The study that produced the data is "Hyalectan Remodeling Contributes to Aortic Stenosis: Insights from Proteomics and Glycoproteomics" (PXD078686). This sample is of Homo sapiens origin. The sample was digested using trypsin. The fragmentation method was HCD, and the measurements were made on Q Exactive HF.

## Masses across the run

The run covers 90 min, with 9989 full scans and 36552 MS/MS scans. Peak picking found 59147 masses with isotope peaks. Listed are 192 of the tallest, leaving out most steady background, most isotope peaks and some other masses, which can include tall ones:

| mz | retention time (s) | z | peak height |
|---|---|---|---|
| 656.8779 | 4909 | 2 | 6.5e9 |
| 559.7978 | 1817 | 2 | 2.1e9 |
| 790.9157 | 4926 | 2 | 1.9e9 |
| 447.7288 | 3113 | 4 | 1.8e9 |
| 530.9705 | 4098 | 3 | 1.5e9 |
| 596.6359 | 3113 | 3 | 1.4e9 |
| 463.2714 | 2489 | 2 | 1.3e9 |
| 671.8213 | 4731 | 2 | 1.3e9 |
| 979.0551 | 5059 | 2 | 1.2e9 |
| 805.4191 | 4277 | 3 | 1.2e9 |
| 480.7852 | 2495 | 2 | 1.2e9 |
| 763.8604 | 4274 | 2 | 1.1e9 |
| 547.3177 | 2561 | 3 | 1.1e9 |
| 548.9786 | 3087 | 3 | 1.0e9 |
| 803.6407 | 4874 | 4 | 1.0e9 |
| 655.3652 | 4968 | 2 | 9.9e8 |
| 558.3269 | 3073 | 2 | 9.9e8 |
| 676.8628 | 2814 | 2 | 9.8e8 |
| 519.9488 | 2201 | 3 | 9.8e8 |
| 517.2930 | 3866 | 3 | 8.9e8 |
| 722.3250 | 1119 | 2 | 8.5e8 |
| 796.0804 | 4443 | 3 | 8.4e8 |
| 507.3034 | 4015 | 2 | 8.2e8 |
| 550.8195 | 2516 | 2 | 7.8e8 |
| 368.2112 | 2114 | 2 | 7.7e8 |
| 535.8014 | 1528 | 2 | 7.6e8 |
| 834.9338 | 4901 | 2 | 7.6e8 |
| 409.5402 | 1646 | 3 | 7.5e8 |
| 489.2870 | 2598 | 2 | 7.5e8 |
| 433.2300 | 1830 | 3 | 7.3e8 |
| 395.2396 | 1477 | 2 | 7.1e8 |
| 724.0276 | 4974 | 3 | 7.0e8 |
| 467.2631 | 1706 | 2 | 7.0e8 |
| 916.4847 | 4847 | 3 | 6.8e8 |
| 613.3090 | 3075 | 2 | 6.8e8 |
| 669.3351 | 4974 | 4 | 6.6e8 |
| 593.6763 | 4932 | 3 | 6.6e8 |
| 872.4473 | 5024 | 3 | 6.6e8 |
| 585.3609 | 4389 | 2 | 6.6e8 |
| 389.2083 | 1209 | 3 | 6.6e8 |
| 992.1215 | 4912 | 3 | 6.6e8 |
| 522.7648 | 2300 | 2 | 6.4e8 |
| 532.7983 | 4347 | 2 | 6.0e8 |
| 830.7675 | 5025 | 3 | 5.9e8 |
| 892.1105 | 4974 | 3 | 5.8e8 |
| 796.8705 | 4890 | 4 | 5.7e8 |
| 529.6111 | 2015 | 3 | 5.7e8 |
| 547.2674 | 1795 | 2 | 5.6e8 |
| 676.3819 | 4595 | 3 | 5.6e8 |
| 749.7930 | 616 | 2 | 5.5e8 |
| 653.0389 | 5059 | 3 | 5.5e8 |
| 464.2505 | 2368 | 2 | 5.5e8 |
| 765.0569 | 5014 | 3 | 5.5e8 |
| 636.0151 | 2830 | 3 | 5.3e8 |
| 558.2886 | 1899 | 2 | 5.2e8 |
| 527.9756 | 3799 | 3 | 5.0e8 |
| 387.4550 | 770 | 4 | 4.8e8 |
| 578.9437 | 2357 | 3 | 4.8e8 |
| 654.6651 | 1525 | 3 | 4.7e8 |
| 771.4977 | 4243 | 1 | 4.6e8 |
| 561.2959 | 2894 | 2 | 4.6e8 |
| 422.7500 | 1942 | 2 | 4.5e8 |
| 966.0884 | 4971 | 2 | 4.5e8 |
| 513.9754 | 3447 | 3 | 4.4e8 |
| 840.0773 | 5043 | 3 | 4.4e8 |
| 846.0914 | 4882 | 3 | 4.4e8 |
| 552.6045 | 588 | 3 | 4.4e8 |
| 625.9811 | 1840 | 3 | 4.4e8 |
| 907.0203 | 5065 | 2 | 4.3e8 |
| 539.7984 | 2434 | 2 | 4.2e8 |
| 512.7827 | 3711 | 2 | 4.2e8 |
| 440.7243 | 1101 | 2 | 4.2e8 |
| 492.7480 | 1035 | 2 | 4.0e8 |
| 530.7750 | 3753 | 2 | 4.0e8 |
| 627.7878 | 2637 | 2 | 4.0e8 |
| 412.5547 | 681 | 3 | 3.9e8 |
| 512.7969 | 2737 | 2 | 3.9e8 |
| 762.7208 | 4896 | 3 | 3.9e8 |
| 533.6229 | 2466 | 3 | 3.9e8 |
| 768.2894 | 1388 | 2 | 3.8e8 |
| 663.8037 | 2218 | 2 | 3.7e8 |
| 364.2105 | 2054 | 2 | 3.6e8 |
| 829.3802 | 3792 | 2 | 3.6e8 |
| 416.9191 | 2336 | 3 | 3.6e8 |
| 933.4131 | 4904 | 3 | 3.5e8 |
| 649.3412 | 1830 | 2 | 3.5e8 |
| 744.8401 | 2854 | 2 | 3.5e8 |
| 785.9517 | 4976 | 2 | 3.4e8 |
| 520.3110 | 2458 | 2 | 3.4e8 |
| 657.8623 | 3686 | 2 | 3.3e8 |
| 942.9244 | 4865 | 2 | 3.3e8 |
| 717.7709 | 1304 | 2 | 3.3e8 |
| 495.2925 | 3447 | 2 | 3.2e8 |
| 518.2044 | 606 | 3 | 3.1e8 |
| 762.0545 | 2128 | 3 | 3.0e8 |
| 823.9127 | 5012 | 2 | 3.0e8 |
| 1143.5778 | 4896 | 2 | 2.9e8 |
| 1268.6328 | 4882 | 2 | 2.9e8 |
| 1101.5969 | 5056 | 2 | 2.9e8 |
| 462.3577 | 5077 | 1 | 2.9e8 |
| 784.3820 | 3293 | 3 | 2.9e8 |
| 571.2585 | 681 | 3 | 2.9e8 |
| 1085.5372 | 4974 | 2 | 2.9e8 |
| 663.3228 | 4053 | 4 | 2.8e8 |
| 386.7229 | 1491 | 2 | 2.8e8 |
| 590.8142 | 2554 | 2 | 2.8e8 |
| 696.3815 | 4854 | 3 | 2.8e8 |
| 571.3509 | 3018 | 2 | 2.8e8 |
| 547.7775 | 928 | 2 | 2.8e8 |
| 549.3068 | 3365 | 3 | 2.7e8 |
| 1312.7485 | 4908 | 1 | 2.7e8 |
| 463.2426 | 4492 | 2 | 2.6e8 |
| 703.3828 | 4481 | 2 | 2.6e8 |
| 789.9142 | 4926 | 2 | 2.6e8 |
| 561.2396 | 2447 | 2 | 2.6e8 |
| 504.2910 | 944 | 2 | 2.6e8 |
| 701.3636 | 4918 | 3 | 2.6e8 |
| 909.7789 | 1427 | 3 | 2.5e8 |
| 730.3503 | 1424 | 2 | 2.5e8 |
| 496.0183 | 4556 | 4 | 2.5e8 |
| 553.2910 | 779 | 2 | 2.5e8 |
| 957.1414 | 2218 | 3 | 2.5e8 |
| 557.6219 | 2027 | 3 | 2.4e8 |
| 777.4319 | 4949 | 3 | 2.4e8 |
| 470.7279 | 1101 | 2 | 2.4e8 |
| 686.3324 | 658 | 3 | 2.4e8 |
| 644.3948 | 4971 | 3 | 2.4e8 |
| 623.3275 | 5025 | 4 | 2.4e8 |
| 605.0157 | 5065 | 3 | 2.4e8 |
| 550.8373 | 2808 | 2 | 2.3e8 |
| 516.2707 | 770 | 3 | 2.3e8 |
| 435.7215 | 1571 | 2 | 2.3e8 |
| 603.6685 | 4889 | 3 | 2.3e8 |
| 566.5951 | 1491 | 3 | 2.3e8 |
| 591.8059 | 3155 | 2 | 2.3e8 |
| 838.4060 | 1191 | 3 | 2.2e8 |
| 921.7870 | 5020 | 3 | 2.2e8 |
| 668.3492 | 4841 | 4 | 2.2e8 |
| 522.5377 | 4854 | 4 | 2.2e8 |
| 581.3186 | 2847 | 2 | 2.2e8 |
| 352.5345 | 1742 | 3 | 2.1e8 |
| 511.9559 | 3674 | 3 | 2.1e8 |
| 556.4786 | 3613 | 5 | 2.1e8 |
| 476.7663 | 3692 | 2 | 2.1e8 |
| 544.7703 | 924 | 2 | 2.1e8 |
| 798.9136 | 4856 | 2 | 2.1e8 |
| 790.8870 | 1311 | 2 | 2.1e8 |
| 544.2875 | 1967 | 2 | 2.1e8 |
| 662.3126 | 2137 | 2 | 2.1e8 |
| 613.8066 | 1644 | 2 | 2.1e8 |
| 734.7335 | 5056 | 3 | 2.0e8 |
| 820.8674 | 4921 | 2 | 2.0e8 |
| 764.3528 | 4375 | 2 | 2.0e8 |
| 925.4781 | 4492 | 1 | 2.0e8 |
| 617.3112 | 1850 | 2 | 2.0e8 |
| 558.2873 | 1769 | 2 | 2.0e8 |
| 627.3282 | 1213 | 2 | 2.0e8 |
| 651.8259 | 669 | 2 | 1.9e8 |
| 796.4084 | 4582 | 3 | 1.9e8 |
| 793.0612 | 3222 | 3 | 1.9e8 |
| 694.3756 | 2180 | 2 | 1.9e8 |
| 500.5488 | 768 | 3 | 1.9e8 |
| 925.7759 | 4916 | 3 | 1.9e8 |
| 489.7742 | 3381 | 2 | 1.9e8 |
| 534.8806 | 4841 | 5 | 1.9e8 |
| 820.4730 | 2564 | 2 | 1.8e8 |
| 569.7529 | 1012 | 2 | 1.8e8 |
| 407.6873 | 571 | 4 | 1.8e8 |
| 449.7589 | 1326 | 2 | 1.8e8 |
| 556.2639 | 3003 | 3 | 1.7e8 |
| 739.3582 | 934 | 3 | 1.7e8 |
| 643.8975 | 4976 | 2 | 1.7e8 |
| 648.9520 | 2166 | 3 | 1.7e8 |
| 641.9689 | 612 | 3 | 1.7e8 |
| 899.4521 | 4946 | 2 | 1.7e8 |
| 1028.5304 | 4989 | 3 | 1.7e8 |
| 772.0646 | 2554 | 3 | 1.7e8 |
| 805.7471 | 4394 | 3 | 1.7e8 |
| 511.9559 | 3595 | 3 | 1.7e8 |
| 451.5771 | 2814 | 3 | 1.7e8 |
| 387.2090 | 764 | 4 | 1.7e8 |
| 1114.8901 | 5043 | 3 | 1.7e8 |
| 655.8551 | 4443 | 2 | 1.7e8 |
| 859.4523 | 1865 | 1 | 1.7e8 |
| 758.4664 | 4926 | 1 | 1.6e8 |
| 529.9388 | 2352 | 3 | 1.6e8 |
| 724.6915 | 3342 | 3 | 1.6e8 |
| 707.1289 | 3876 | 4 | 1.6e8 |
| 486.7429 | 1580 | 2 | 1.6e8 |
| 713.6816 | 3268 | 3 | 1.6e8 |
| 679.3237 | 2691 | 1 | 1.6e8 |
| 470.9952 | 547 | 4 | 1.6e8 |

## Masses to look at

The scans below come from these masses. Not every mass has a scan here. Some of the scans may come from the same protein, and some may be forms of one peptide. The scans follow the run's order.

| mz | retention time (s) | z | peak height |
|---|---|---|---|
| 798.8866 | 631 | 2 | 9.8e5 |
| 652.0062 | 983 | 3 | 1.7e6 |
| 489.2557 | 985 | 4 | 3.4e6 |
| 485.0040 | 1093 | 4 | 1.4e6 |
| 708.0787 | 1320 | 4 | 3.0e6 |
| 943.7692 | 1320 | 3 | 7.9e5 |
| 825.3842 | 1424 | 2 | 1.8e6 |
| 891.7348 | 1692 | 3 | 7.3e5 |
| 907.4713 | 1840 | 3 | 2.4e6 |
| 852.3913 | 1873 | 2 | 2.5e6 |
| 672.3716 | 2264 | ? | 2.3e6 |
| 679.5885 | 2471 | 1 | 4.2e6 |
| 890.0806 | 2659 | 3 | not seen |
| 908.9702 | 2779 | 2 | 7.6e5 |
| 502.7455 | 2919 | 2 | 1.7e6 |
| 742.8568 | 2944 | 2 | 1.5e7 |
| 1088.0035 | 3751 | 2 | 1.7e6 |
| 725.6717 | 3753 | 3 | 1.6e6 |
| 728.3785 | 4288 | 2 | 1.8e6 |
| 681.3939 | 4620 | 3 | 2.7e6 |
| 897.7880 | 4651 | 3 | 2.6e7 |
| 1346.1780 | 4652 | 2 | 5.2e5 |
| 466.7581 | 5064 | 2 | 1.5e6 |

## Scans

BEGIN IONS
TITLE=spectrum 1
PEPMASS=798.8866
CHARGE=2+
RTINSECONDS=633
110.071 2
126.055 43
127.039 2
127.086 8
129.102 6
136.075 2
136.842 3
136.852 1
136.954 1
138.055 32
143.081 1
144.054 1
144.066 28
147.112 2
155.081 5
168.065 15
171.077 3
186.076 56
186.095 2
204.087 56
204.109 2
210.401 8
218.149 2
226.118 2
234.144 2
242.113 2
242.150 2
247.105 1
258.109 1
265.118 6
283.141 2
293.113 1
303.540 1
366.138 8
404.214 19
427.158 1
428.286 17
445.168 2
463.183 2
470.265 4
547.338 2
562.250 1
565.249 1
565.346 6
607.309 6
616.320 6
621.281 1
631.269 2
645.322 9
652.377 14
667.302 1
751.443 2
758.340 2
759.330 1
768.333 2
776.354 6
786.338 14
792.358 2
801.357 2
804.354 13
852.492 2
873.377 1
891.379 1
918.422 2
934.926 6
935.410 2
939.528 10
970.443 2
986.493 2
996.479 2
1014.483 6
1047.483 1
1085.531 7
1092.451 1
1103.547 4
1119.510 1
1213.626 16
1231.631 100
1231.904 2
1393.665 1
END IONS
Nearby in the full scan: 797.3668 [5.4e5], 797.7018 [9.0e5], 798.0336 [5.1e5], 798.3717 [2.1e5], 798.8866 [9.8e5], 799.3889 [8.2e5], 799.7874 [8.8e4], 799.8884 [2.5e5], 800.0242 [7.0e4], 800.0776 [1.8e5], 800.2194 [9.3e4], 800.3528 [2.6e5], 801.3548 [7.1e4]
Assignment: EYSTVSHPIAK, carrying O-linked sugar of composition HexNAc1Hex1 (+365.132 Da) at an undetermined site
Reliability: 90%
Protein: Versican core protein (VCAN, P13611)
Peak identities: 1231.63 is Y0 | 186.08 is ox HexNAc-H2O | 204.09 is ox HexNAc | 138.06 is ox HexNAc fragment | 144.07 is ox HexNAc fragment | 428.29 is y4 | 168.07 is ox HexNAc-2H2O | 786.34 is b7-H2O | 652.38 is y6 | 804.35 is b7 | 939.53 is y9 | 366.14 is ox HexHexNAc | 1085.53 is b10 | 129.10 is y1-H2O | 265.12 is a2 | 616.32 is Y0++ | 776.35 is a7 | 565.35 is y5 | 1014.48 is b9 | 470.27 is y9++ | 852.49 is y8 | 218.15 is y2 | 147.11 is y1 | 751.44 is y7 | 986.49 is a9 | 136.08 is imm Y | 110.07 is imm H | 996.48 is b9-H2O | 463.18 is b4-H2O | 293.11 is b2 | 562.25 is b5-H2O | 667.30 is b6

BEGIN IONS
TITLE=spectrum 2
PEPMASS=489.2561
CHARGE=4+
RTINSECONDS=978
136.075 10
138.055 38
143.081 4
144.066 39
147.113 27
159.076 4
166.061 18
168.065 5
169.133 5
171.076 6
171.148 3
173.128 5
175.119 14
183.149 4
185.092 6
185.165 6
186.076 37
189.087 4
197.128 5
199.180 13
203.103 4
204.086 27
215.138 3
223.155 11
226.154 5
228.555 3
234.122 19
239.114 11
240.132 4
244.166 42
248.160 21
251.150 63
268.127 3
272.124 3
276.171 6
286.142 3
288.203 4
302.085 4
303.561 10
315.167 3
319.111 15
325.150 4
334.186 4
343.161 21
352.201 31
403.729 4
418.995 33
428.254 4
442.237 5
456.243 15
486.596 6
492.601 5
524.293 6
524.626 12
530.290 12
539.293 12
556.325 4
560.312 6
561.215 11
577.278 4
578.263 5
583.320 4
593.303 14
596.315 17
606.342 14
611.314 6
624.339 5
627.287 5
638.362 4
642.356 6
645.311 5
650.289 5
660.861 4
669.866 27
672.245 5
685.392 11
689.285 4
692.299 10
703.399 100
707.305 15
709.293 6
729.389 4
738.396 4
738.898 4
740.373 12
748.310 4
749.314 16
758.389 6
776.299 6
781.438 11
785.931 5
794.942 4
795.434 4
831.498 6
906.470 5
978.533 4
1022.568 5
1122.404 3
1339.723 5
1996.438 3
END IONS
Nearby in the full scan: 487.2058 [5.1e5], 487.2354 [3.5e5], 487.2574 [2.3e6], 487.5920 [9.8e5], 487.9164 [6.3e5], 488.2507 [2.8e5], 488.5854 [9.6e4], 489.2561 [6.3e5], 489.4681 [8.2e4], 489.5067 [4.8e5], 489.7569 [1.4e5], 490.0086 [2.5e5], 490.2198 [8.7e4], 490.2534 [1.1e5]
Assignment: LHTTSAFKPSSAITK with O-linked sugar of composition HexNAc1Hex1 (+365.132 Da); the site is not settled
Reliability: 90%
Protein: Versican core protein (VCAN, P13611)
Peak identities: 703.40 is y7 | 251.15 is b2 | 144.07 is ox HexNAc fragment | 138.06 is ox HexNAc fragment | 186.08 is ox HexNAc-H2O | 352.20 is b3 | 147.11 is y1 | 204.09 is ox HexNAc | 669.87 is y13++ | 343.16 is internal PSSA | 248.16 is y2 | 456.24 is internal PSSAI | 606.34 is y6 | 593.30 is b6-H2O | 530.29 is Y0+++ | 740.37 is b7-H2O | 223.16 is a2 | 685.39 is y7-H2O | 239.11 is internal HT | 611.31 is b6 | 831.50 is y8 | 560.31 is y11-NH3++ | 185.09 is internal PS | 276.17 is internal FK | 758.39 is b7 | 171.08 is internal TS-H2O | 197.13 is internal IT-H2O | 226.15 is internal KP | 168.07 is ox HexNAc-2H2O | 492.60 is y14+++ | 738.90 is y14++ iso1 | 189.09 is internal TS | 738.40 is y14++ | 159.08 is internal SA | 794.94 is Y0++ | 660.86 is y13-H2O++ | 203.10 is internal TT | 583.32 is a6 | 729.39 is y14-H2O++ | 334.19 is b3-H2O | 215.14 is internal IT | 272.12 is internal PSS

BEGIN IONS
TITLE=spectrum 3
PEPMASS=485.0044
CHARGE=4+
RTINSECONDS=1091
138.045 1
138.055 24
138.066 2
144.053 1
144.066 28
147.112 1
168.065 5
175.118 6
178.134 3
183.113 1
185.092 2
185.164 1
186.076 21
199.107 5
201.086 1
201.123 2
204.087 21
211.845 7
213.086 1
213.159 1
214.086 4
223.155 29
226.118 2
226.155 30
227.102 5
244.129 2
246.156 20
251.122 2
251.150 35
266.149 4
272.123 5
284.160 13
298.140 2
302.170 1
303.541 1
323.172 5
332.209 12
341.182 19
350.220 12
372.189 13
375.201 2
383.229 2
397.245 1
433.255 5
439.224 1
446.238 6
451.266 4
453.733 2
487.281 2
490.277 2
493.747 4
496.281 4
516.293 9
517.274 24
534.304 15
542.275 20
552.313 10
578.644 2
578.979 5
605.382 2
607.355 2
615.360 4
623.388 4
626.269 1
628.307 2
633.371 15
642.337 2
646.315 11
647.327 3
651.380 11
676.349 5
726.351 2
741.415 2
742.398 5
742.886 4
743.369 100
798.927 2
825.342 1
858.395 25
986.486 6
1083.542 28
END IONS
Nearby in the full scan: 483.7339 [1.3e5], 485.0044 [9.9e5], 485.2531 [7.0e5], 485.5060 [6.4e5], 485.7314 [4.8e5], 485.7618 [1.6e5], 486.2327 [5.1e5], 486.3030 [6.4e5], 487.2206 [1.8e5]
Assignment: HLVTTVPKDPEAAEAR with O-linked sugar of composition HexNAc1 (+203.079 Da); the site is not settled
Reliability: 90%
Protein: Versican core protein (VCAN, P13611)
Peak identities: 743.37 is y7 | 251.15 is b2 | 226.16 is internal PK | 223.16 is a2 | 1083.54 is y10 | 144.07 is ox HexNAc fragment | 858.40 is y8 | 138.06 is ox HexNAc fragment | 517.27 is y5 | 204.09 is ox HexNAc | 186.08 is ox HexNAc-H2O | 246.16 is y2 | 542.28 is y10++ | 341.18 is internal PKD | 633.37 is b6-H2O | 534.30 is b5-H2O | 284.16 is internal VTT-H2O | 372.19 is y7++ | 332.21 is b3-H2O | 350.22 is b3 | 646.32 is y6 | 651.38 is b6 | 552.31 is b5 | 446.24 is y4 | 175.12 is y1 | 986.49 is y9 | 227.10 is internal PE | 433.26 is b4-H2O | 742.40 is y14++ | 168.07 is ox HexNAc-2H2O | 272.12 is internal EAA | 199.11 is internal PE-CO | 493.75 is y9++ | 451.27 is b4 | 496.28 is b9++ | 623.39 is a6 | 185.09 is internal DP-CO | 628.31 is y6-H2O | 375.20 is y3 | 798.93 is y15++ | 578.64 is Y0+++ | 642.34 is y12++ | 726.35 is y7-NH3 | 244.13 is internal KD | 201.12 is internal VT | 298.14 is internal PEA | 487.28 is b9-H2O++ | 183.11 is internal VT-H2O | 213.16 is internal LV | 213.09 is internal DP | 201.09 is internal EA | 302.17 is internal VTT | 185.16 is internal LV-CO

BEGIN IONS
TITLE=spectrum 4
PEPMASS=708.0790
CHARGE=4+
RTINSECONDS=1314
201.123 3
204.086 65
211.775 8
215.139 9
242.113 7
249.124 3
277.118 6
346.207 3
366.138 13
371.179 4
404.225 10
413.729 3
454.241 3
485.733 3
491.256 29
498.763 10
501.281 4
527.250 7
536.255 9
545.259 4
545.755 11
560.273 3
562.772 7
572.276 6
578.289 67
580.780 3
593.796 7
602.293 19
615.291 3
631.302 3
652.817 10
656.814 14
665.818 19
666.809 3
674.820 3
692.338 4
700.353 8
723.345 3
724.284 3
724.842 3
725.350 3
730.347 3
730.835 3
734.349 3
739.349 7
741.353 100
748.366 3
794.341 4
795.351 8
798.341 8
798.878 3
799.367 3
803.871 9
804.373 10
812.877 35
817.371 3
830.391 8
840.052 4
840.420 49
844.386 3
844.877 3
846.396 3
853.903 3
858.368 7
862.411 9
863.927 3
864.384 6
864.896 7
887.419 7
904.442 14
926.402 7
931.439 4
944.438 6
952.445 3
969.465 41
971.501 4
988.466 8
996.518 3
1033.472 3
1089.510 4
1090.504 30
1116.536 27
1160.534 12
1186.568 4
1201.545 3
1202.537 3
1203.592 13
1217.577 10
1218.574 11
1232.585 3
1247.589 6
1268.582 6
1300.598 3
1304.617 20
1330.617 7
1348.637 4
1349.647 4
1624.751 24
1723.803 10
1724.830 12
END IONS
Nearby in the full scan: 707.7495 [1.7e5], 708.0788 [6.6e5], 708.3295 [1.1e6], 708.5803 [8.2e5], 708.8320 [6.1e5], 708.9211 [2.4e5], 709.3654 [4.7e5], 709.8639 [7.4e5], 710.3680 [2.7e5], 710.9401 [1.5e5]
Assignment: RKEEEGTTGTASTFEVYSSTQR + O-linked sugar of composition HexNAc1Hex1 (+365.132 Da) (site open)
Reliability: 90%
Protein: Versican core protein (VCAN, P13611)
Peak identities: 741.35 is y6 | 578.29 is y5 | 204.09 is ox HexNAc | 840.42 is y7 | 969.47 is y8 | 812.88 is b15++ | 1090.50 is y20++ | 491.26 is y4 | 1116.54 is y9 | 1624.75 is b15 | 1304.62 is y11 | 665.82 is b13-H2O++ | 366.14 is ox HexHexNAc | 1160.53 is b11 | 1218.57 is y10 iso1 | 804.37 is b15-NH3++ | 404.23 is y3 | 1723.80 is b16 | 1217.58 is y10 | 652.82 is y11++ | 862.41 is b16++ | 803.87 is b15-H2O++ | 536.26 is b10-H2O++ | 988.47 is b9 | 830.39 is b7 | 1330.62 is b13-H2O | 739.35 is b14-H2O++ | 1247.59 is b12 | 277.12 is internal FE | 572.28 is b11-NH3++ | 1349.65 is b13 iso1 | 545.26 is b10++ | 371.18 is y6++ | 1089.51 is b10 | 1348.64 is b13 | 931.44 is b8 | 580.78 is b11++ | 853.90 is b16-NH3++ | 674.82 is b13++ | 723.35 is y6-H2O | 730.35 is y13-NH3++ | 615.29 is b12-H2O++ | 1232.59 is Y0++ | 560.27 is y5-H2O | 249.12 is internal TF | 952.45 is y8-NH3 | 485.73 is b9-H2O++ | 748.37 is b14++

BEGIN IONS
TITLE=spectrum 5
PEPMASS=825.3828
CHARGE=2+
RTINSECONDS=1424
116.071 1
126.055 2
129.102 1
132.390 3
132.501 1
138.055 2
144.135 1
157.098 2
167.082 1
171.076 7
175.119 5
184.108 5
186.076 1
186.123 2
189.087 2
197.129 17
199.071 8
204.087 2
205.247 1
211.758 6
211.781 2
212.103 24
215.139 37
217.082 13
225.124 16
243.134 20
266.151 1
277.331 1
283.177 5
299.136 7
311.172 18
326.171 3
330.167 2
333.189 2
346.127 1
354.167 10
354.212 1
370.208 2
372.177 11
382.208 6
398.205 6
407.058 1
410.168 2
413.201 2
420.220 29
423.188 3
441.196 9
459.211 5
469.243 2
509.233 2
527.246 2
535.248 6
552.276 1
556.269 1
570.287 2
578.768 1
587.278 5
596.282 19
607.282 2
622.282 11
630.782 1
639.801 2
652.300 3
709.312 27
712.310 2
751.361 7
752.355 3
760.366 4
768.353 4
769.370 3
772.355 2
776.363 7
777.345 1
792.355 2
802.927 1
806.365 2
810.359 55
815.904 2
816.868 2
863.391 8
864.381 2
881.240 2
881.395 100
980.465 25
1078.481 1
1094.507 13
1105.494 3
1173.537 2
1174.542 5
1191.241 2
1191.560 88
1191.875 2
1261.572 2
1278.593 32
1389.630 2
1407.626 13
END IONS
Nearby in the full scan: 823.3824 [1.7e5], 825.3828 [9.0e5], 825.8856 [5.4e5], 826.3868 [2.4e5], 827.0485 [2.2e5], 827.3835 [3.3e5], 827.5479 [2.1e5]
Assignment: ELESPNVATSSDSGTR
Reliability: 99%
Protein: Versican core protein (VCAN, P13611)
Peak identities: 881.40 is y9 | 1191.56 is y12 | 810.36 is y8 | 215.14 is a2 | 1278.59 is y13 | 420.22 is y4 | 709.31 is y7 | 980.47 is y10 | 212.10 is internal PN | 243.13 is b2 | 596.28 is y12++ | 311.17 is internal PNV | 225.12 is b2-H2O | 1094.51 is y11 | 1407.63 is y14 | 217.08 is internal ES | 372.18 is b3 | 622.28 is y6 | 354.17 is b3-H2O | 199.07 is internal ES-H2O | 863.39 is y9-H2O | 299.14 is internal SPN | 751.36 is b7-H2O | 171.08 is internal TS-H2O | 382.21 is internal PNVA | 398.21 is internal SPNV | 535.25 is y5 | 587.28 is y12-H2O++ | 184.11 is internal PN-CO | 175.12 is y1 | 1174.54 is y12-NH3 | 459.21 is b4 | 769.37 is b7 | 652.30 is b6-H2O | 189.09 is internal TS | 639.80 is y13++ | 1389.63 is y14-H2O | 1261.57 is y13-NH3 | 333.19 is y3 | 792.36 is y8-H2O | 330.17 is internal LES | 816.87 is precursor-NH3++ | 570.29 is internal PNVATS

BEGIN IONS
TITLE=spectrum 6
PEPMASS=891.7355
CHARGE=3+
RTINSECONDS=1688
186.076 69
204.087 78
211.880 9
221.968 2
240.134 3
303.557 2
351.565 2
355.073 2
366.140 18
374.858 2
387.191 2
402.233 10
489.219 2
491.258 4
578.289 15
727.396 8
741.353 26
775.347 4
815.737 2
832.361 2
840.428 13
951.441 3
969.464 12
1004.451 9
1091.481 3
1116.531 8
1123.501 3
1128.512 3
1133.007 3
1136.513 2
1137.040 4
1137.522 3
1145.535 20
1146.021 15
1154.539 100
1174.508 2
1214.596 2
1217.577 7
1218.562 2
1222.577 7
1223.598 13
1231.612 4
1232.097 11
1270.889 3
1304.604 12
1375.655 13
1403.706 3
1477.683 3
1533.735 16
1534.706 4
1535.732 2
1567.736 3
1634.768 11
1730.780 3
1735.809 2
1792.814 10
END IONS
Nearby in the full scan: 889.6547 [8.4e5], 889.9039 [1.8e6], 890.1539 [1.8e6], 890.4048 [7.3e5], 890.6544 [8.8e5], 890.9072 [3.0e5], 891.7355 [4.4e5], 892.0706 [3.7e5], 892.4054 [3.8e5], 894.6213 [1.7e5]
Assignment: KEEEGTTGTASTFEVYSSTQR and O-linked sugar of composition HexNAc1Hex1 (+365.132 Da), position not fixed by the fragments
Reliability: 90%
Protein: Versican core protein (VCAN, P13611)
Peak identities: 1154.54 is Y0++ | 204.09 is ox HexNAc | 186.08 is ox HexNAc-H2O | 741.35 is y6 | 366.14 is ox HexHexNAc | 1533.74 is y14 | 578.29 is y5 | 840.43 is y7 | 1375.66 is y12 | 1304.60 is y11 | 969.46 is y8 | 1634.77 is y15 | 1792.81 is y17 | 1004.45 is b10 | 1116.53 is y9 | 1217.58 is y10 | 491.26 is y4 | 775.35 is b7 | 240.13 is b2-H2O | 1730.78 is b16 | 1567.74 is b15 | 1091.48 is b11 | 951.44 is y8-H2O | 1735.81 is y16 | 832.36 is b8 | 1174.51 is b12-H2O | 387.19 is b3

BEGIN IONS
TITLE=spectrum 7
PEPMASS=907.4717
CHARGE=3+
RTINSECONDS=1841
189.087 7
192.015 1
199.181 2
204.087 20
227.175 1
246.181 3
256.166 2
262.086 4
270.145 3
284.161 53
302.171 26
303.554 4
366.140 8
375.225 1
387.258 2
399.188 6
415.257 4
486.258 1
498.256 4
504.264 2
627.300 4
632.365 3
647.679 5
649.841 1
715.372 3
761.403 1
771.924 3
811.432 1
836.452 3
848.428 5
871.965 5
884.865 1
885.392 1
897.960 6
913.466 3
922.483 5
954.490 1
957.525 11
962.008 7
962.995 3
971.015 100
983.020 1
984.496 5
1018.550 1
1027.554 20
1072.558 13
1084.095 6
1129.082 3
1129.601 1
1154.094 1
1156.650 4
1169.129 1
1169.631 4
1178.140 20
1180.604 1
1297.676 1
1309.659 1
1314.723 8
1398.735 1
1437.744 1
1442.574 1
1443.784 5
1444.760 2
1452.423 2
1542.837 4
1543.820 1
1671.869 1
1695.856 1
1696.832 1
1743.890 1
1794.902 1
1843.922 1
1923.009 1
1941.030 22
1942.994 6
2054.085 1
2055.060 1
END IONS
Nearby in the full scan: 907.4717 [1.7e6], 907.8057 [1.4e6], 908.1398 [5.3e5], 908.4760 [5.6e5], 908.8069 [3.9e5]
Assignment: STILPTAEVEGTKAPVEKEEVK with O-linked sugar of composition HexNAc1Hex1 (+365.132 Da) (unlocalised)
Reliability: 90%
Protein: Versican core protein (VCAN, P13611)
Peak identities: 971.02 is y18++ | 284.16 is b3-H2O | 302.17 is b3 | 1941.03 is y18 | 204.09 is ox HexNAc | 1178.14 is Y0++ | 1027.55 is y19++ | 957.53 is y8 | 1314.72 is y12 | 366.14 is ox HexHexNAc | 962.01 is y18-H2O++ | 189.09 is b2 | 1084.10 is y20++ | 399.19 is internal PTAE | 1443.78 is y13 | 922.48 is y17++ | 871.97 is y16++ | 415.26 is b4 | 1156.65 is y10 | 1542.84 is y14 | 498.26 is internal PTAEV | 627.30 is internal PTAEVE | 270.15 is internal PTA | 913.47 is y17-H2O++ | 836.45 is y15++ | 632.37 is y5 | 771.92 is y14++ | 246.18 is y2 | 387.26 is a4 | 199.18 is internal IL-CO | 504.26 is y4 | 375.23 is y3 | 1671.87 is y15 | 761.40 is y6 | 1297.68 is y12-NH3 | 1018.55 is y19-H2O++ | 2054.09 is y19 | 486.26 is y4-H2O | 1398.74 is b14 | 1923.01 is y18-H2O | 227.18 is internal IL

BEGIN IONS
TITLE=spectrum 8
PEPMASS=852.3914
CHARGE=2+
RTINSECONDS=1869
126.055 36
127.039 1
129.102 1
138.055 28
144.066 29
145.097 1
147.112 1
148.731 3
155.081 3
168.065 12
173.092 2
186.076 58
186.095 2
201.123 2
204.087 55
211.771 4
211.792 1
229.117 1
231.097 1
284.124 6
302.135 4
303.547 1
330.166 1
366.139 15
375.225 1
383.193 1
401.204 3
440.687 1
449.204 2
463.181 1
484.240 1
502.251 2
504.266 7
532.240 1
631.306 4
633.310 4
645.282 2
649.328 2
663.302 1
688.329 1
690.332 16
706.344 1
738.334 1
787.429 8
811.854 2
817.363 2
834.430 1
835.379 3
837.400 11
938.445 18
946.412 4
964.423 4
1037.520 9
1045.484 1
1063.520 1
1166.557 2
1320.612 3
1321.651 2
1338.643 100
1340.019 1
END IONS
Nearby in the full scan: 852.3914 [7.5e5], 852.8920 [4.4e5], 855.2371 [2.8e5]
Assignment: ATEVTFGEEVEK plus O-linked sugar of composition HexNAc1Hex1 (+365.132 Da), site not determined
Reliability: 90%
Protein: Versican core protein (VCAN, P13611)
Peak identities: 1338.64 is Y0 | 186.08 is ox HexNAc-H2O | 204.09 is ox HexNAc | 144.07 is ox HexNAc fragment | 138.06 is ox HexNAc fragment | 938.45 is y8 | 690.33 is y6 | 366.14 is ox HexHexNAc | 168.07 is ox HexNAc-2H2O | 837.40 is y7 | 1037.52 is y9 | 504.27 is y4 | 284.12 is b3-H2O | 964.42 is b9 | 302.14 is b3 | 631.31 is b6-H2O | 946.41 is b9-H2O | 633.31 is y5 | 835.38 is b8 | 401.20 is b4 | 155.08 is b2-H2O | 201.12 is internal VT | 502.25 is b5 | 1166.56 is y10 | 649.33 is b6 | 817.36 is b8-H2O | 173.09 is b2 | 484.24 is b5-H2O | 706.34 is b7 | 375.23 is y3 | 688.33 is b7-H2O | 147.11 is y1 | 1045.48 is b10-H2O | 231.10 is internal TE | 463.18 is internal FGEE | 129.10 is y1-H2O | 330.17 is internal TEV | 145.10 is a2 | 383.19 is b4-H2O | 229.12 is internal EV

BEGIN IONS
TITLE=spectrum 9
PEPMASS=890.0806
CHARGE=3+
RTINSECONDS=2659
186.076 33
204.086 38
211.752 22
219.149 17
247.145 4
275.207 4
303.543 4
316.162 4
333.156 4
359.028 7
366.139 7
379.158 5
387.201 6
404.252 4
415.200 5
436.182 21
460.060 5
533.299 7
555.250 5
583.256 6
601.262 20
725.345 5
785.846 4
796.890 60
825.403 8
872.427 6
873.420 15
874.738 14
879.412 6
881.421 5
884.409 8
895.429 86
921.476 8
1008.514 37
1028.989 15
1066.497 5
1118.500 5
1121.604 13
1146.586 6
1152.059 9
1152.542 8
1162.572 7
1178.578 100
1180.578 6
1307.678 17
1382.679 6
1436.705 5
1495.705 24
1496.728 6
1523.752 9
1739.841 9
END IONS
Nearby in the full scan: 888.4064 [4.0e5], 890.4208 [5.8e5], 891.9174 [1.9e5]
Assignment: FVSETDTSEWISSTTVEEKK + O-linked sugar of composition HexNAc1Hex1 (+365.132 Da) (site open)
Reliability: 90%
Protein: Versican core protein (VCAN, P13611)
Peak identities: 204.09 is ox HexNAc | 1008.51 is y9 | 186.08 is ox HexNAc-H2O | 219.15 is a2 | 1307.68 is y11 | 1028.99 is y18++ | 1121.60 is y10 | 1523.75 is y13 | 1152.06 is Y0++ | 1739.84 is y15 | 921.48 is y8 | 533.30 is y4 | 366.14 is ox HexHexNAc | 387.20 is internal WIS | 1436.71 is y12 | 275.21 is y2 | 247.15 is b2 | 404.25 is y3 | 316.16 is b3-H2O

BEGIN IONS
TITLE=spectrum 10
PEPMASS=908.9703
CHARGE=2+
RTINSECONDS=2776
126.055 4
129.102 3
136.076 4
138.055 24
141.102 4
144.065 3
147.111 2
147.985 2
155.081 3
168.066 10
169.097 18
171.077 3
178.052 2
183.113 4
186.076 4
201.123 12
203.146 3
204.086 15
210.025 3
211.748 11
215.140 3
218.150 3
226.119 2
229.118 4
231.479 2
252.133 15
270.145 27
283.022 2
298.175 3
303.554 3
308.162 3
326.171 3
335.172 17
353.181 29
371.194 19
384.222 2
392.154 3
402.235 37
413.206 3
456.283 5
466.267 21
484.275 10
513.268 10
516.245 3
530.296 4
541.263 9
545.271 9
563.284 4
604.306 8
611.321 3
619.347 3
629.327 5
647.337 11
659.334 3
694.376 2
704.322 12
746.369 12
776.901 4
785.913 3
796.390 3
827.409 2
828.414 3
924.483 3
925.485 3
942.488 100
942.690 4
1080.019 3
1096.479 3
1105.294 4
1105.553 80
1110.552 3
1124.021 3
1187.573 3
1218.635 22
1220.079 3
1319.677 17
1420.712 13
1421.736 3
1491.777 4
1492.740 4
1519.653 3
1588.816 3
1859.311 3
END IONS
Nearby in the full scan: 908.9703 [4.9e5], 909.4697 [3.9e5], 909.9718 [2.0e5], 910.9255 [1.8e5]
Assignment: EVPATTIYPVSEQPSAK
Reliability: 99%
Protein: Versican core protein (VCAN, P13611)
Peak identities: 942.49 is y9 | 1105.55 is y10 | 402.24 is y4 | 270.15 is internal PAT | 1218.64 is y11 | 371.19 is internal PATT | 169.10 is internal PA | 1319.68 is y12 | 252.13 is internal PAT-H2O | 1420.71 is y13 | 746.37 is y7 | 201.12 is a2 | 647.34 is internal PATTIY | 484.28 is internal PATTI | 513.27 is y5-NH3 | 541.26 is internal PVSEQ | 141.10 is internal PA-CO | 136.08 is imm Y | 530.30 is y5 | 1491.78 is y14 | 229.12 is b2 | 308.16 is b3-H2O | 129.10 is y1-H2O | 1588.82 is y15 | 925.49 is y9-H2O iso1 | 326.17 is b3 | 218.15 is y2 | 828.41 is y8-NH3 | 924.48 is y9-H2O | 215.14 is internal TI | 298.18 is a3 | 659.33 is y6 | 785.91 is y15-H2O++ | 413.21 is internal PVSE | 694.38 is b7-H2O | 226.12 is internal QP | 147.11 is y1 | 384.22 is y4-H2O

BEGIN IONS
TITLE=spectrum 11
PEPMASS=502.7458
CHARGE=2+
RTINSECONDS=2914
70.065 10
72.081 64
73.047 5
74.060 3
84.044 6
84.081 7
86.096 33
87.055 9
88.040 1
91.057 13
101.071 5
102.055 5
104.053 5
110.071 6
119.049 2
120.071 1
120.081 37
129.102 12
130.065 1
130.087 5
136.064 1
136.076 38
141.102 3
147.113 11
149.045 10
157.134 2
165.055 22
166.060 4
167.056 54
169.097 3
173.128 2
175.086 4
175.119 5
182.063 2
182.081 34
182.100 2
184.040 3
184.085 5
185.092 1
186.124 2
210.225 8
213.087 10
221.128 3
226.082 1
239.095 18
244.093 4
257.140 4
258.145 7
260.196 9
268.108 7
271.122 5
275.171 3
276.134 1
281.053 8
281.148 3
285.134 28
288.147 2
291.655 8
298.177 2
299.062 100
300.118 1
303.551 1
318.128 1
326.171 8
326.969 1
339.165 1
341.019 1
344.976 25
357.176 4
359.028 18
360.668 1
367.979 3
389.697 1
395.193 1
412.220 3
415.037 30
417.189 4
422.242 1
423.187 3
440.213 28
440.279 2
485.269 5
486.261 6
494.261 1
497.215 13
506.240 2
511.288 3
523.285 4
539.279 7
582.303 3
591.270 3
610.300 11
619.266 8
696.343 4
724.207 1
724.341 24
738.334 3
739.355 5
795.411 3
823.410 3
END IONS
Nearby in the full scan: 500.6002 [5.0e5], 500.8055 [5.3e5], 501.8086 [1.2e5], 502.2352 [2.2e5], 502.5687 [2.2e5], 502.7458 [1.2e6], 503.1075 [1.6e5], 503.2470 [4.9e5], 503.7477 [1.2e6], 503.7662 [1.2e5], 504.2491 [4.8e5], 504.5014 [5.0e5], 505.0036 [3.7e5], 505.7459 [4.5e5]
Assignment: FHPDINVY
Reliability: 95%
Protein: Versican core protein (VCAN, P13611)
Peak identities: 72.08 is imm V | 136.08 is imm Y | 120.08 is imm F | 182.08 is y1 | 86.10 is imm L/I | 285.13 is b2 | 440.21 is internal PDIN | 724.34 is b6 | 497.22 is b4 | 610.30 is b5 | 70.07 is imm P | 87.06 is imm N | 326.17 is internal PDI | 539.28 is internal PDINV | 110.07 is imm H | 696.34 is a6 | 257.14 is a2 | 823.41 is b7 | 795.41 is a7 | 281.15 is y2 | 582.30 is a5 | 88.04 is imm D | 395.19 is y3

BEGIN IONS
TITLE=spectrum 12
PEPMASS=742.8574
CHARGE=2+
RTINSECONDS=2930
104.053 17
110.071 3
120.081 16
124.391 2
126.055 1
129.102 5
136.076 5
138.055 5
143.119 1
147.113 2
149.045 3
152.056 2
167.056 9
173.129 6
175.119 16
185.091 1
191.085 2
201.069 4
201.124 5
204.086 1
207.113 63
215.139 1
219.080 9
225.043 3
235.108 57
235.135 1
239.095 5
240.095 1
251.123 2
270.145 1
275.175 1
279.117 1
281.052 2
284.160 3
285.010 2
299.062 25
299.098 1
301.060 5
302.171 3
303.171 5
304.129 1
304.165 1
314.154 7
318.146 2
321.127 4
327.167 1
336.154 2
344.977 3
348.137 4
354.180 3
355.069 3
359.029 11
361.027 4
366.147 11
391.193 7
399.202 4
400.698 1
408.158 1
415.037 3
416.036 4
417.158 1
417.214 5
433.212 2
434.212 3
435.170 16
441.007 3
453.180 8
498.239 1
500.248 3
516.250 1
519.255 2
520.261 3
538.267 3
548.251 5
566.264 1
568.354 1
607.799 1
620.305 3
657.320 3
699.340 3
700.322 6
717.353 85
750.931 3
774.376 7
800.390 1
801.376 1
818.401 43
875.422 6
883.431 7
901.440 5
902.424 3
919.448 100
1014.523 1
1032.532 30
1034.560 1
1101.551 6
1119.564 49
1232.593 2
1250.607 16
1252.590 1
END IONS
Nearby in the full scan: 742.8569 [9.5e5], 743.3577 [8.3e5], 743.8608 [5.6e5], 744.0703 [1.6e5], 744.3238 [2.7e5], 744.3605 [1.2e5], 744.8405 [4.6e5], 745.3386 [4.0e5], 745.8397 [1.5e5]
Assignment: SFMSLTTPTQSER
Reliability: 99%
Protein: Versican core protein (VCAN, P13611)
Peak identities: 919.45 is y8 | 717.35 is y6 | 207.11 is a2 | 235.11 is b2 | 1119.56 is y10 | 818.40 is y7 | 1032.53 is y9 | 104.05 is imm M | 435.17 is b4-H2O | 120.08 is imm F | 175.12 is y1 | 1250.61 is y11 | 366.15 is b3 | 219.08 is internal MS | 453.18 is b4 | 391.19 is y3 | 700.32 is y6-NH3 | 1101.55 is y10-H2O | 173.13 is internal SL-CO | 548.25 is b5-H2O | 901.44 is y8-H2O | 201.12 is internal SL | 348.14 is b3-H2O | 201.07 is internal MS-H2O | 902.42 is y8-NH3 | 538.27 is a5 | 699.34 is y12++ | 302.17 is internal SLT | 620.31 is y5 | 284.16 is internal SLT-H2O | 519.26 is y4 | 1232.59 is y11-H2O | 433.21 is internal MSLT | 191.09 is internal MS-CO | 251.12 is internal FM-CO | 327.17 is internal PTQ | 1014.52 is y9-H2O | 400.70 is y7-H2O++ | 800.39 is y7-H2O | 304.17 is y2 | 801.38 is y7-NH3 | 279.12 is internal FM | 566.26 is b5 | 215.14 is internal LT

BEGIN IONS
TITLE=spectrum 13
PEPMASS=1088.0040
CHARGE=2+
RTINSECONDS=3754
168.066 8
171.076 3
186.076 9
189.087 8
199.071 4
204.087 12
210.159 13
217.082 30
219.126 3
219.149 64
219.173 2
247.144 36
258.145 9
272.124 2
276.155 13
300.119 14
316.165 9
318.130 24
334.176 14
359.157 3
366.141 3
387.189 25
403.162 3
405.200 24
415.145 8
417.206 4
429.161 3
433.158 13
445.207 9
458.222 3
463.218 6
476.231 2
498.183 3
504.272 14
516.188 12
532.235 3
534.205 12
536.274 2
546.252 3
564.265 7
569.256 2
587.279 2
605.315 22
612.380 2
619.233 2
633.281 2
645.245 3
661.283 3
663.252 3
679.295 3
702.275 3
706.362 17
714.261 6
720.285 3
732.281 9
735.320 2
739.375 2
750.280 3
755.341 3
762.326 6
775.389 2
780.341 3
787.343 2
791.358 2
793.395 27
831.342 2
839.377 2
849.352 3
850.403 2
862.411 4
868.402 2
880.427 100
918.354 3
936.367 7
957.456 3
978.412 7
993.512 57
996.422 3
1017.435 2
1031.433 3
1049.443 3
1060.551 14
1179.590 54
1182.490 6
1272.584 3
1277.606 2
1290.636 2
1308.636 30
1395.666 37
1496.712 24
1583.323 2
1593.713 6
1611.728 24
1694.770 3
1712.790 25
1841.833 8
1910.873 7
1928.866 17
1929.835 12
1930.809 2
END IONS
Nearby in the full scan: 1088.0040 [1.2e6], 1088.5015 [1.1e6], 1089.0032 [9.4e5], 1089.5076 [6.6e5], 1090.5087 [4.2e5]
Assignment: FVSETDTSEWISSTTVEEK
Reliability: 99%
Protein: Versican core protein (VCAN, P13611)
Peak identities: 880.43 is y8 | 219.15 is a2 | 993.51 is y9 | 1179.59 is y10 | 1395.67 is y12 | 247.14 is b2 | 1308.64 is y11 | 217.08 is internal SE | 793.40 is y7 | 387.19 is y3-H2O | 1712.79 is y15 | 1611.73 is y14 | 405.20 is y3 | 1496.71 is y13 | 318.13 is internal SET | 605.32 is y5 | 706.36 is y6 | 1928.87 is y17 | 334.18 is b3 | 300.12 is internal SET-H2O | 504.27 is y4 | 433.16 is internal SETD | 276.16 is y2 | 316.17 is b3-H2O | 258.15 is y2-H2O | 445.21 is b4-H2O | 1841.83 is y16 | 189.09 is internal TS | 978.41 is b9-H2O | 564.27 is b5 | 1182.49 is b10 | 463.22 is b4 | 762.33 is b7-H2O | 862.41 is y8-H2O | 199.07 is internal SE-H2O | 546.25 is b5-H2O | 679.30 is b6 | 661.28 is b6-H2O | 403.16 is internal SEW | 780.34 is b7 | 171.08 is internal TS-H2O | 1694.77 is y15-H2O | 996.42 is b9 | 536.27 is a5 | 775.39 is y7-H2O

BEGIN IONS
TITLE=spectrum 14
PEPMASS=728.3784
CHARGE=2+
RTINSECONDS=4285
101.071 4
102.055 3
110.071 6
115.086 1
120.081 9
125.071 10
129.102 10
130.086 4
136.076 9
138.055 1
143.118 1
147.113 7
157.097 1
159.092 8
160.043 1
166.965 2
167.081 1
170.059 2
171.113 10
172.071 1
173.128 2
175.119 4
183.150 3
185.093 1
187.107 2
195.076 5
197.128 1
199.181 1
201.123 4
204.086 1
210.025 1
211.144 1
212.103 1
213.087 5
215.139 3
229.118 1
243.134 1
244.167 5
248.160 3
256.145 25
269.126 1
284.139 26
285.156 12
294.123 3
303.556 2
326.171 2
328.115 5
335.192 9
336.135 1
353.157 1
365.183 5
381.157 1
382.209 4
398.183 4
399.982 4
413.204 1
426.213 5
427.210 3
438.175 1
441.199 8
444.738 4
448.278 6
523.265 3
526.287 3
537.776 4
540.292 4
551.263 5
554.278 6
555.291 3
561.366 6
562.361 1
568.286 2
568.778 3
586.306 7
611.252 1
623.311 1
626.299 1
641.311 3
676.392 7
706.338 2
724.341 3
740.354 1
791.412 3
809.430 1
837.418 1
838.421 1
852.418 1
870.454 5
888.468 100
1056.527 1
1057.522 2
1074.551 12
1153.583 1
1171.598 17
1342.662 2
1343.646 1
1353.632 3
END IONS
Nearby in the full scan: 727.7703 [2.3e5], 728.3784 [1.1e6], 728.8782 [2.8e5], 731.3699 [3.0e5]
Assignment: IGNPWPDDLLSTK
Reliability: 99%
Protein: Versican core protein (VCAN, P13611)
Peak identities: 888.47 is y8 | 284.14 is internal PW | 256.15 is internal PW-CO | 1171.60 is y10 | 285.16 is b3 | 1074.55 is y9 | 129.10 is y1-H2O | 171.11 is b2 | 335.19 is y3 | 441.20 is internal PDDL | 159.09 is imm W | 147.11 is y1 | 676.39 is y6 | 586.31 is y10++ | 554.28 is internal PDDLL | 561.37 is y5 | 448.28 is y4 | 870.45 is y8-H2O | 551.26 is b5-NH3 | 328.12 is internal PDD | 213.09 is internal PD | 365.18 is b4-NH3 | 130.09 is y1-NH3 | 201.12 is internal LS | 382.21 is b4 | 398.18 is internal NPW | 540.29 is a5 | 537.78 is y9++ | 444.74 is y8++ | 248.16 is y2 | 791.41 is y7 | 641.31 is internal PDDLLS | 1342.66 is y12 | 568.29 is b5 | 1057.52 is y9-NH3 | 173.13 is internal LS-CO | 185.09 is internal PD-CO | 269.13 is internal GNP | 212.10 is internal NP | 172.07 is internal GN | 229.12 is internal DL | 1056.53 is y9-H2O | 1153.58 is y10-H2O | 143.12 is a2

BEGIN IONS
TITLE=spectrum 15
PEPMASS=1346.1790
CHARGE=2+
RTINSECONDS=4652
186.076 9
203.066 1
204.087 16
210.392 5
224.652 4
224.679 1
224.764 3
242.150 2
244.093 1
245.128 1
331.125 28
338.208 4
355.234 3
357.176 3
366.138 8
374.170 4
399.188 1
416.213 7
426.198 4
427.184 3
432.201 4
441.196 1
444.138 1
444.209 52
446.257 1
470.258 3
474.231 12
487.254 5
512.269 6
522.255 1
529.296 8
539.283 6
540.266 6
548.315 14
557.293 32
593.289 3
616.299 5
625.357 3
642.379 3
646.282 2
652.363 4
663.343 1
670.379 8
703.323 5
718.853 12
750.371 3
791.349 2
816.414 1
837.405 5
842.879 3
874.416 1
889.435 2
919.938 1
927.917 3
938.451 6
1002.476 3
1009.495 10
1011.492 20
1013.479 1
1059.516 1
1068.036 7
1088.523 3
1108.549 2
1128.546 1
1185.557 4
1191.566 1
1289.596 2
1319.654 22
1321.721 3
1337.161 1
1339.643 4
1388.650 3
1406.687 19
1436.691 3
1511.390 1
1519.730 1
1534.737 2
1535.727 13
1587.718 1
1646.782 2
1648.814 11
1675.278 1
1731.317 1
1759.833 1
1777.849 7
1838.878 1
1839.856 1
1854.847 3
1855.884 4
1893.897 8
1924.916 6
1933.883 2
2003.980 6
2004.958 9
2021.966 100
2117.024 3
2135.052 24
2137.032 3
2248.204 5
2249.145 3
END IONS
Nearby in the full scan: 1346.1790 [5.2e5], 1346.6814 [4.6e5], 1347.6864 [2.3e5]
Assignment: SDQLILPFELESPNVATSSDSGTRK
Reliability: 99%
Protein: Versican core protein (VCAN, P13611)
Peak identities: 2021.97 is y19 | 444.21 is b4 | 557.29 is b5 | 331.13 is b3 | 2135.05 is y20 | 1319.65 is y13 | 1011.49 is y19++ | 1406.69 is y14 | 548.32 is y5 | 1535.73 is y15 | 1648.81 is y16 | 1009.50 is y10 | 2004.96 is y19-NH3 | 529.30 is a5 | 670.38 is b6 | 1068.04 is y20++ | 416.21 is a4 | 1777.85 is y17 | 2003.98 is y19-H2O | 938.45 is y9 | 540.27 is b5-NH3 | 1924.92 is y18 | 539.28 is b5-H2O | 487.25 is internal LPFE | 837.41 is y8 | 616.30 is internal PFELE | 374.17 is internal PFE | 652.36 is b6-H2O | 426.20 is b4-H2O | 427.18 is b4-NH3 | 357.18 is internal DQL | 355.23 is internal QLI | 642.38 is a6 | 750.37 is y7 | 470.26 is internal DQLI | 1002.48 is y19-H2O++ | 242.15 is internal QL | 889.44 is y17++ | 1108.55 is y11 | 245.13 is internal PF | 1759.83 is y17-H2O | 663.34 is y6 | 203.07 is b2 | 244.09 is internal DQ | 1337.16 is precursor-H2O++ | 1059.52 is y20-NH3++

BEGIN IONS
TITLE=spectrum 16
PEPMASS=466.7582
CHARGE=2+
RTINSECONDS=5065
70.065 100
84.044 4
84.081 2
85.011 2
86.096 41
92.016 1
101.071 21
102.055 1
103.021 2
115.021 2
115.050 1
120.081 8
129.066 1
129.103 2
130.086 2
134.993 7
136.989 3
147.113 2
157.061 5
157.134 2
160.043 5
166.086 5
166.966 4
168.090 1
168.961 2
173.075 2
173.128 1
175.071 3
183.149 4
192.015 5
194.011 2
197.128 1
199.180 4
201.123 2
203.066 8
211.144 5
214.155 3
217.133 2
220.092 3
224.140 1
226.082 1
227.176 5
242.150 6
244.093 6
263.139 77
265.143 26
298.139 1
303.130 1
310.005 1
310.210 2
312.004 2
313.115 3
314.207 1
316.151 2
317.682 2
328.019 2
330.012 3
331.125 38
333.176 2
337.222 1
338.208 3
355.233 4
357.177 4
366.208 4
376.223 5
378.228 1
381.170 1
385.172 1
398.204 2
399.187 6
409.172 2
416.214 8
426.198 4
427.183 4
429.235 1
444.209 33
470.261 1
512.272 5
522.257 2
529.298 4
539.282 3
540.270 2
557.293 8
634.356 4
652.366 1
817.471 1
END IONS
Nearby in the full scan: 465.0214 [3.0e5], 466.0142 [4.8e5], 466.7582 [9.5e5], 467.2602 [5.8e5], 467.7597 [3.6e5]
Relative to scan 15, the neutral mass is about 1758.84 Da lighter. The peaks in common include scan 15's b2, b3, b4 and b5.
Assignment: SDQLILPF
Reliability: 99%
Protein: Versican core protein (VCAN, P13611)
Peak identities: 70.07 is imm P | 263.14 is y2 | 86.10 is imm L/I | 331.13 is b3 | 444.21 is b4 | 101.07 is imm Q | 203.07 is b2 | 120.08 is imm F | 557.29 is b5 | 416.21 is a4 | 244.09 is internal DQ | 242.15 is internal QL | 376.22 is y3 | 166.09 is y1 | 211.14 is internal LP | 227.18 is internal LI | 355.23 is internal QLI | 426.20 is b4-H2O | 84.04 is imm Q-NH3 | 199.18 is internal LI-CO | 529.30 is a5 | 183.15 is internal LP-CO | 357.18 is internal DQL | 427.18 is b4-NH3 | 175.07 is a2 | 313.12 is b3-H2O | 214.16 is internal QL-CO | 539.28 is b5-H2O | 540.27 is b5-NH3 | 470.26 is internal DQLI | 303.13 is a3 | 652.37 is b6-H2O

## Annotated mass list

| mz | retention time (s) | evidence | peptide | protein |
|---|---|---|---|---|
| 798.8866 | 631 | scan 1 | EYSTVSHPIAK with O-linked sugar of composition HexNAc1Hex1 (+365.132 Da); the site is not settled | VCAN |
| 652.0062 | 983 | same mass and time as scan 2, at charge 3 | LHTTSAFKPSSAITK, carrying O-linked sugar of composition HexNAc1Hex1 (+365.132 Da) at an undetermined site | VCAN |
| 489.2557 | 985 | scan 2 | LHTTSAFKPSSAITK plus O-linked sugar of composition HexNAc1Hex1 (+365.132 Da), site not determined | VCAN |
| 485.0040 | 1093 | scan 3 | HLVTTVPKDPEAAEAR, carrying O-linked sugar of composition HexNAc1 (+203.079 Da) at an undetermined site | VCAN |
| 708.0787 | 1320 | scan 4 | RKEEEGTTGTASTFEVYSSTQR with O-linked sugar of composition HexNAc1Hex1 (+365.132 Da) (unlocalised) | VCAN |
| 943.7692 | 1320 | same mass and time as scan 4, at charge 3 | RKEEEGTTGTASTFEVYSSTQR, carrying O-linked sugar of composition HexNAc1Hex1 (+365.132 Da) at an undetermined site | VCAN |
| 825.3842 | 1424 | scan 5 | ELESPNVATSSDSGTR | VCAN |
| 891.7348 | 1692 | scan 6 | KEEEGTTGTASTFEVYSSTQR with O-linked sugar of composition HexNAc1Hex1 (+365.132 Da); the site is not settled | VCAN |
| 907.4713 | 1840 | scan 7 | STILPTAEVEGTKAPVEKEEVK, carrying O-linked sugar of composition HexNAc1Hex1 (+365.132 Da) at an undetermined site | VCAN |
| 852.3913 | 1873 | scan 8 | ATEVTFGEEVEK and O-linked sugar of composition HexNAc1Hex1 (+365.132 Da), position not fixed by the fragments | VCAN |
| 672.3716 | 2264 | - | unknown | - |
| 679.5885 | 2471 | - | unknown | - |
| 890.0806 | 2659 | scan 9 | FVSETDTSEWISSTTVEEKK with O-linked sugar of composition HexNAc1Hex1 (+365.132 Da); the site is not settled | VCAN |
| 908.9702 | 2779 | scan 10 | EVPATTIYPVSEQPSAK | VCAN |
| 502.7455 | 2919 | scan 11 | FHPDINVY | VCAN |
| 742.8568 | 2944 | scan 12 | SFMSLTTPTQSER | VCAN |
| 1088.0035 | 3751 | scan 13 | FVSETDTSEWISSTTVEEK | VCAN |
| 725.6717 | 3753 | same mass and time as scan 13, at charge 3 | FVSETDTSEWISSTTVEEK | VCAN |
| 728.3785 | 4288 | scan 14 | IGNPWPDDLLSTK | VCAN |
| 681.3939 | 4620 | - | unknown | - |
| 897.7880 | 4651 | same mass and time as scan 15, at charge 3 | SDQLILPFELESPNVATSSDSGTRK | VCAN |
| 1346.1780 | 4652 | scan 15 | SDQLILPFELESPNVATSSDSGTRK | VCAN |
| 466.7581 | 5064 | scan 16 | SDQLILPF | VCAN |

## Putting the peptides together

- Scans 1, 2, 3, 4, 5, 6, 7, 8, 9, 10, 11, 12, 13, 14, 15 and 16: 16 peptides of Versican core protein (VCAN, P13611). These scans cover residues 1217-1231, 1318-1325, 1415-1430, 1565-1576, 1604-1616, 1683-1699, 1705-1784, 1940-1950 and 2058-2079 of its 3396 residues.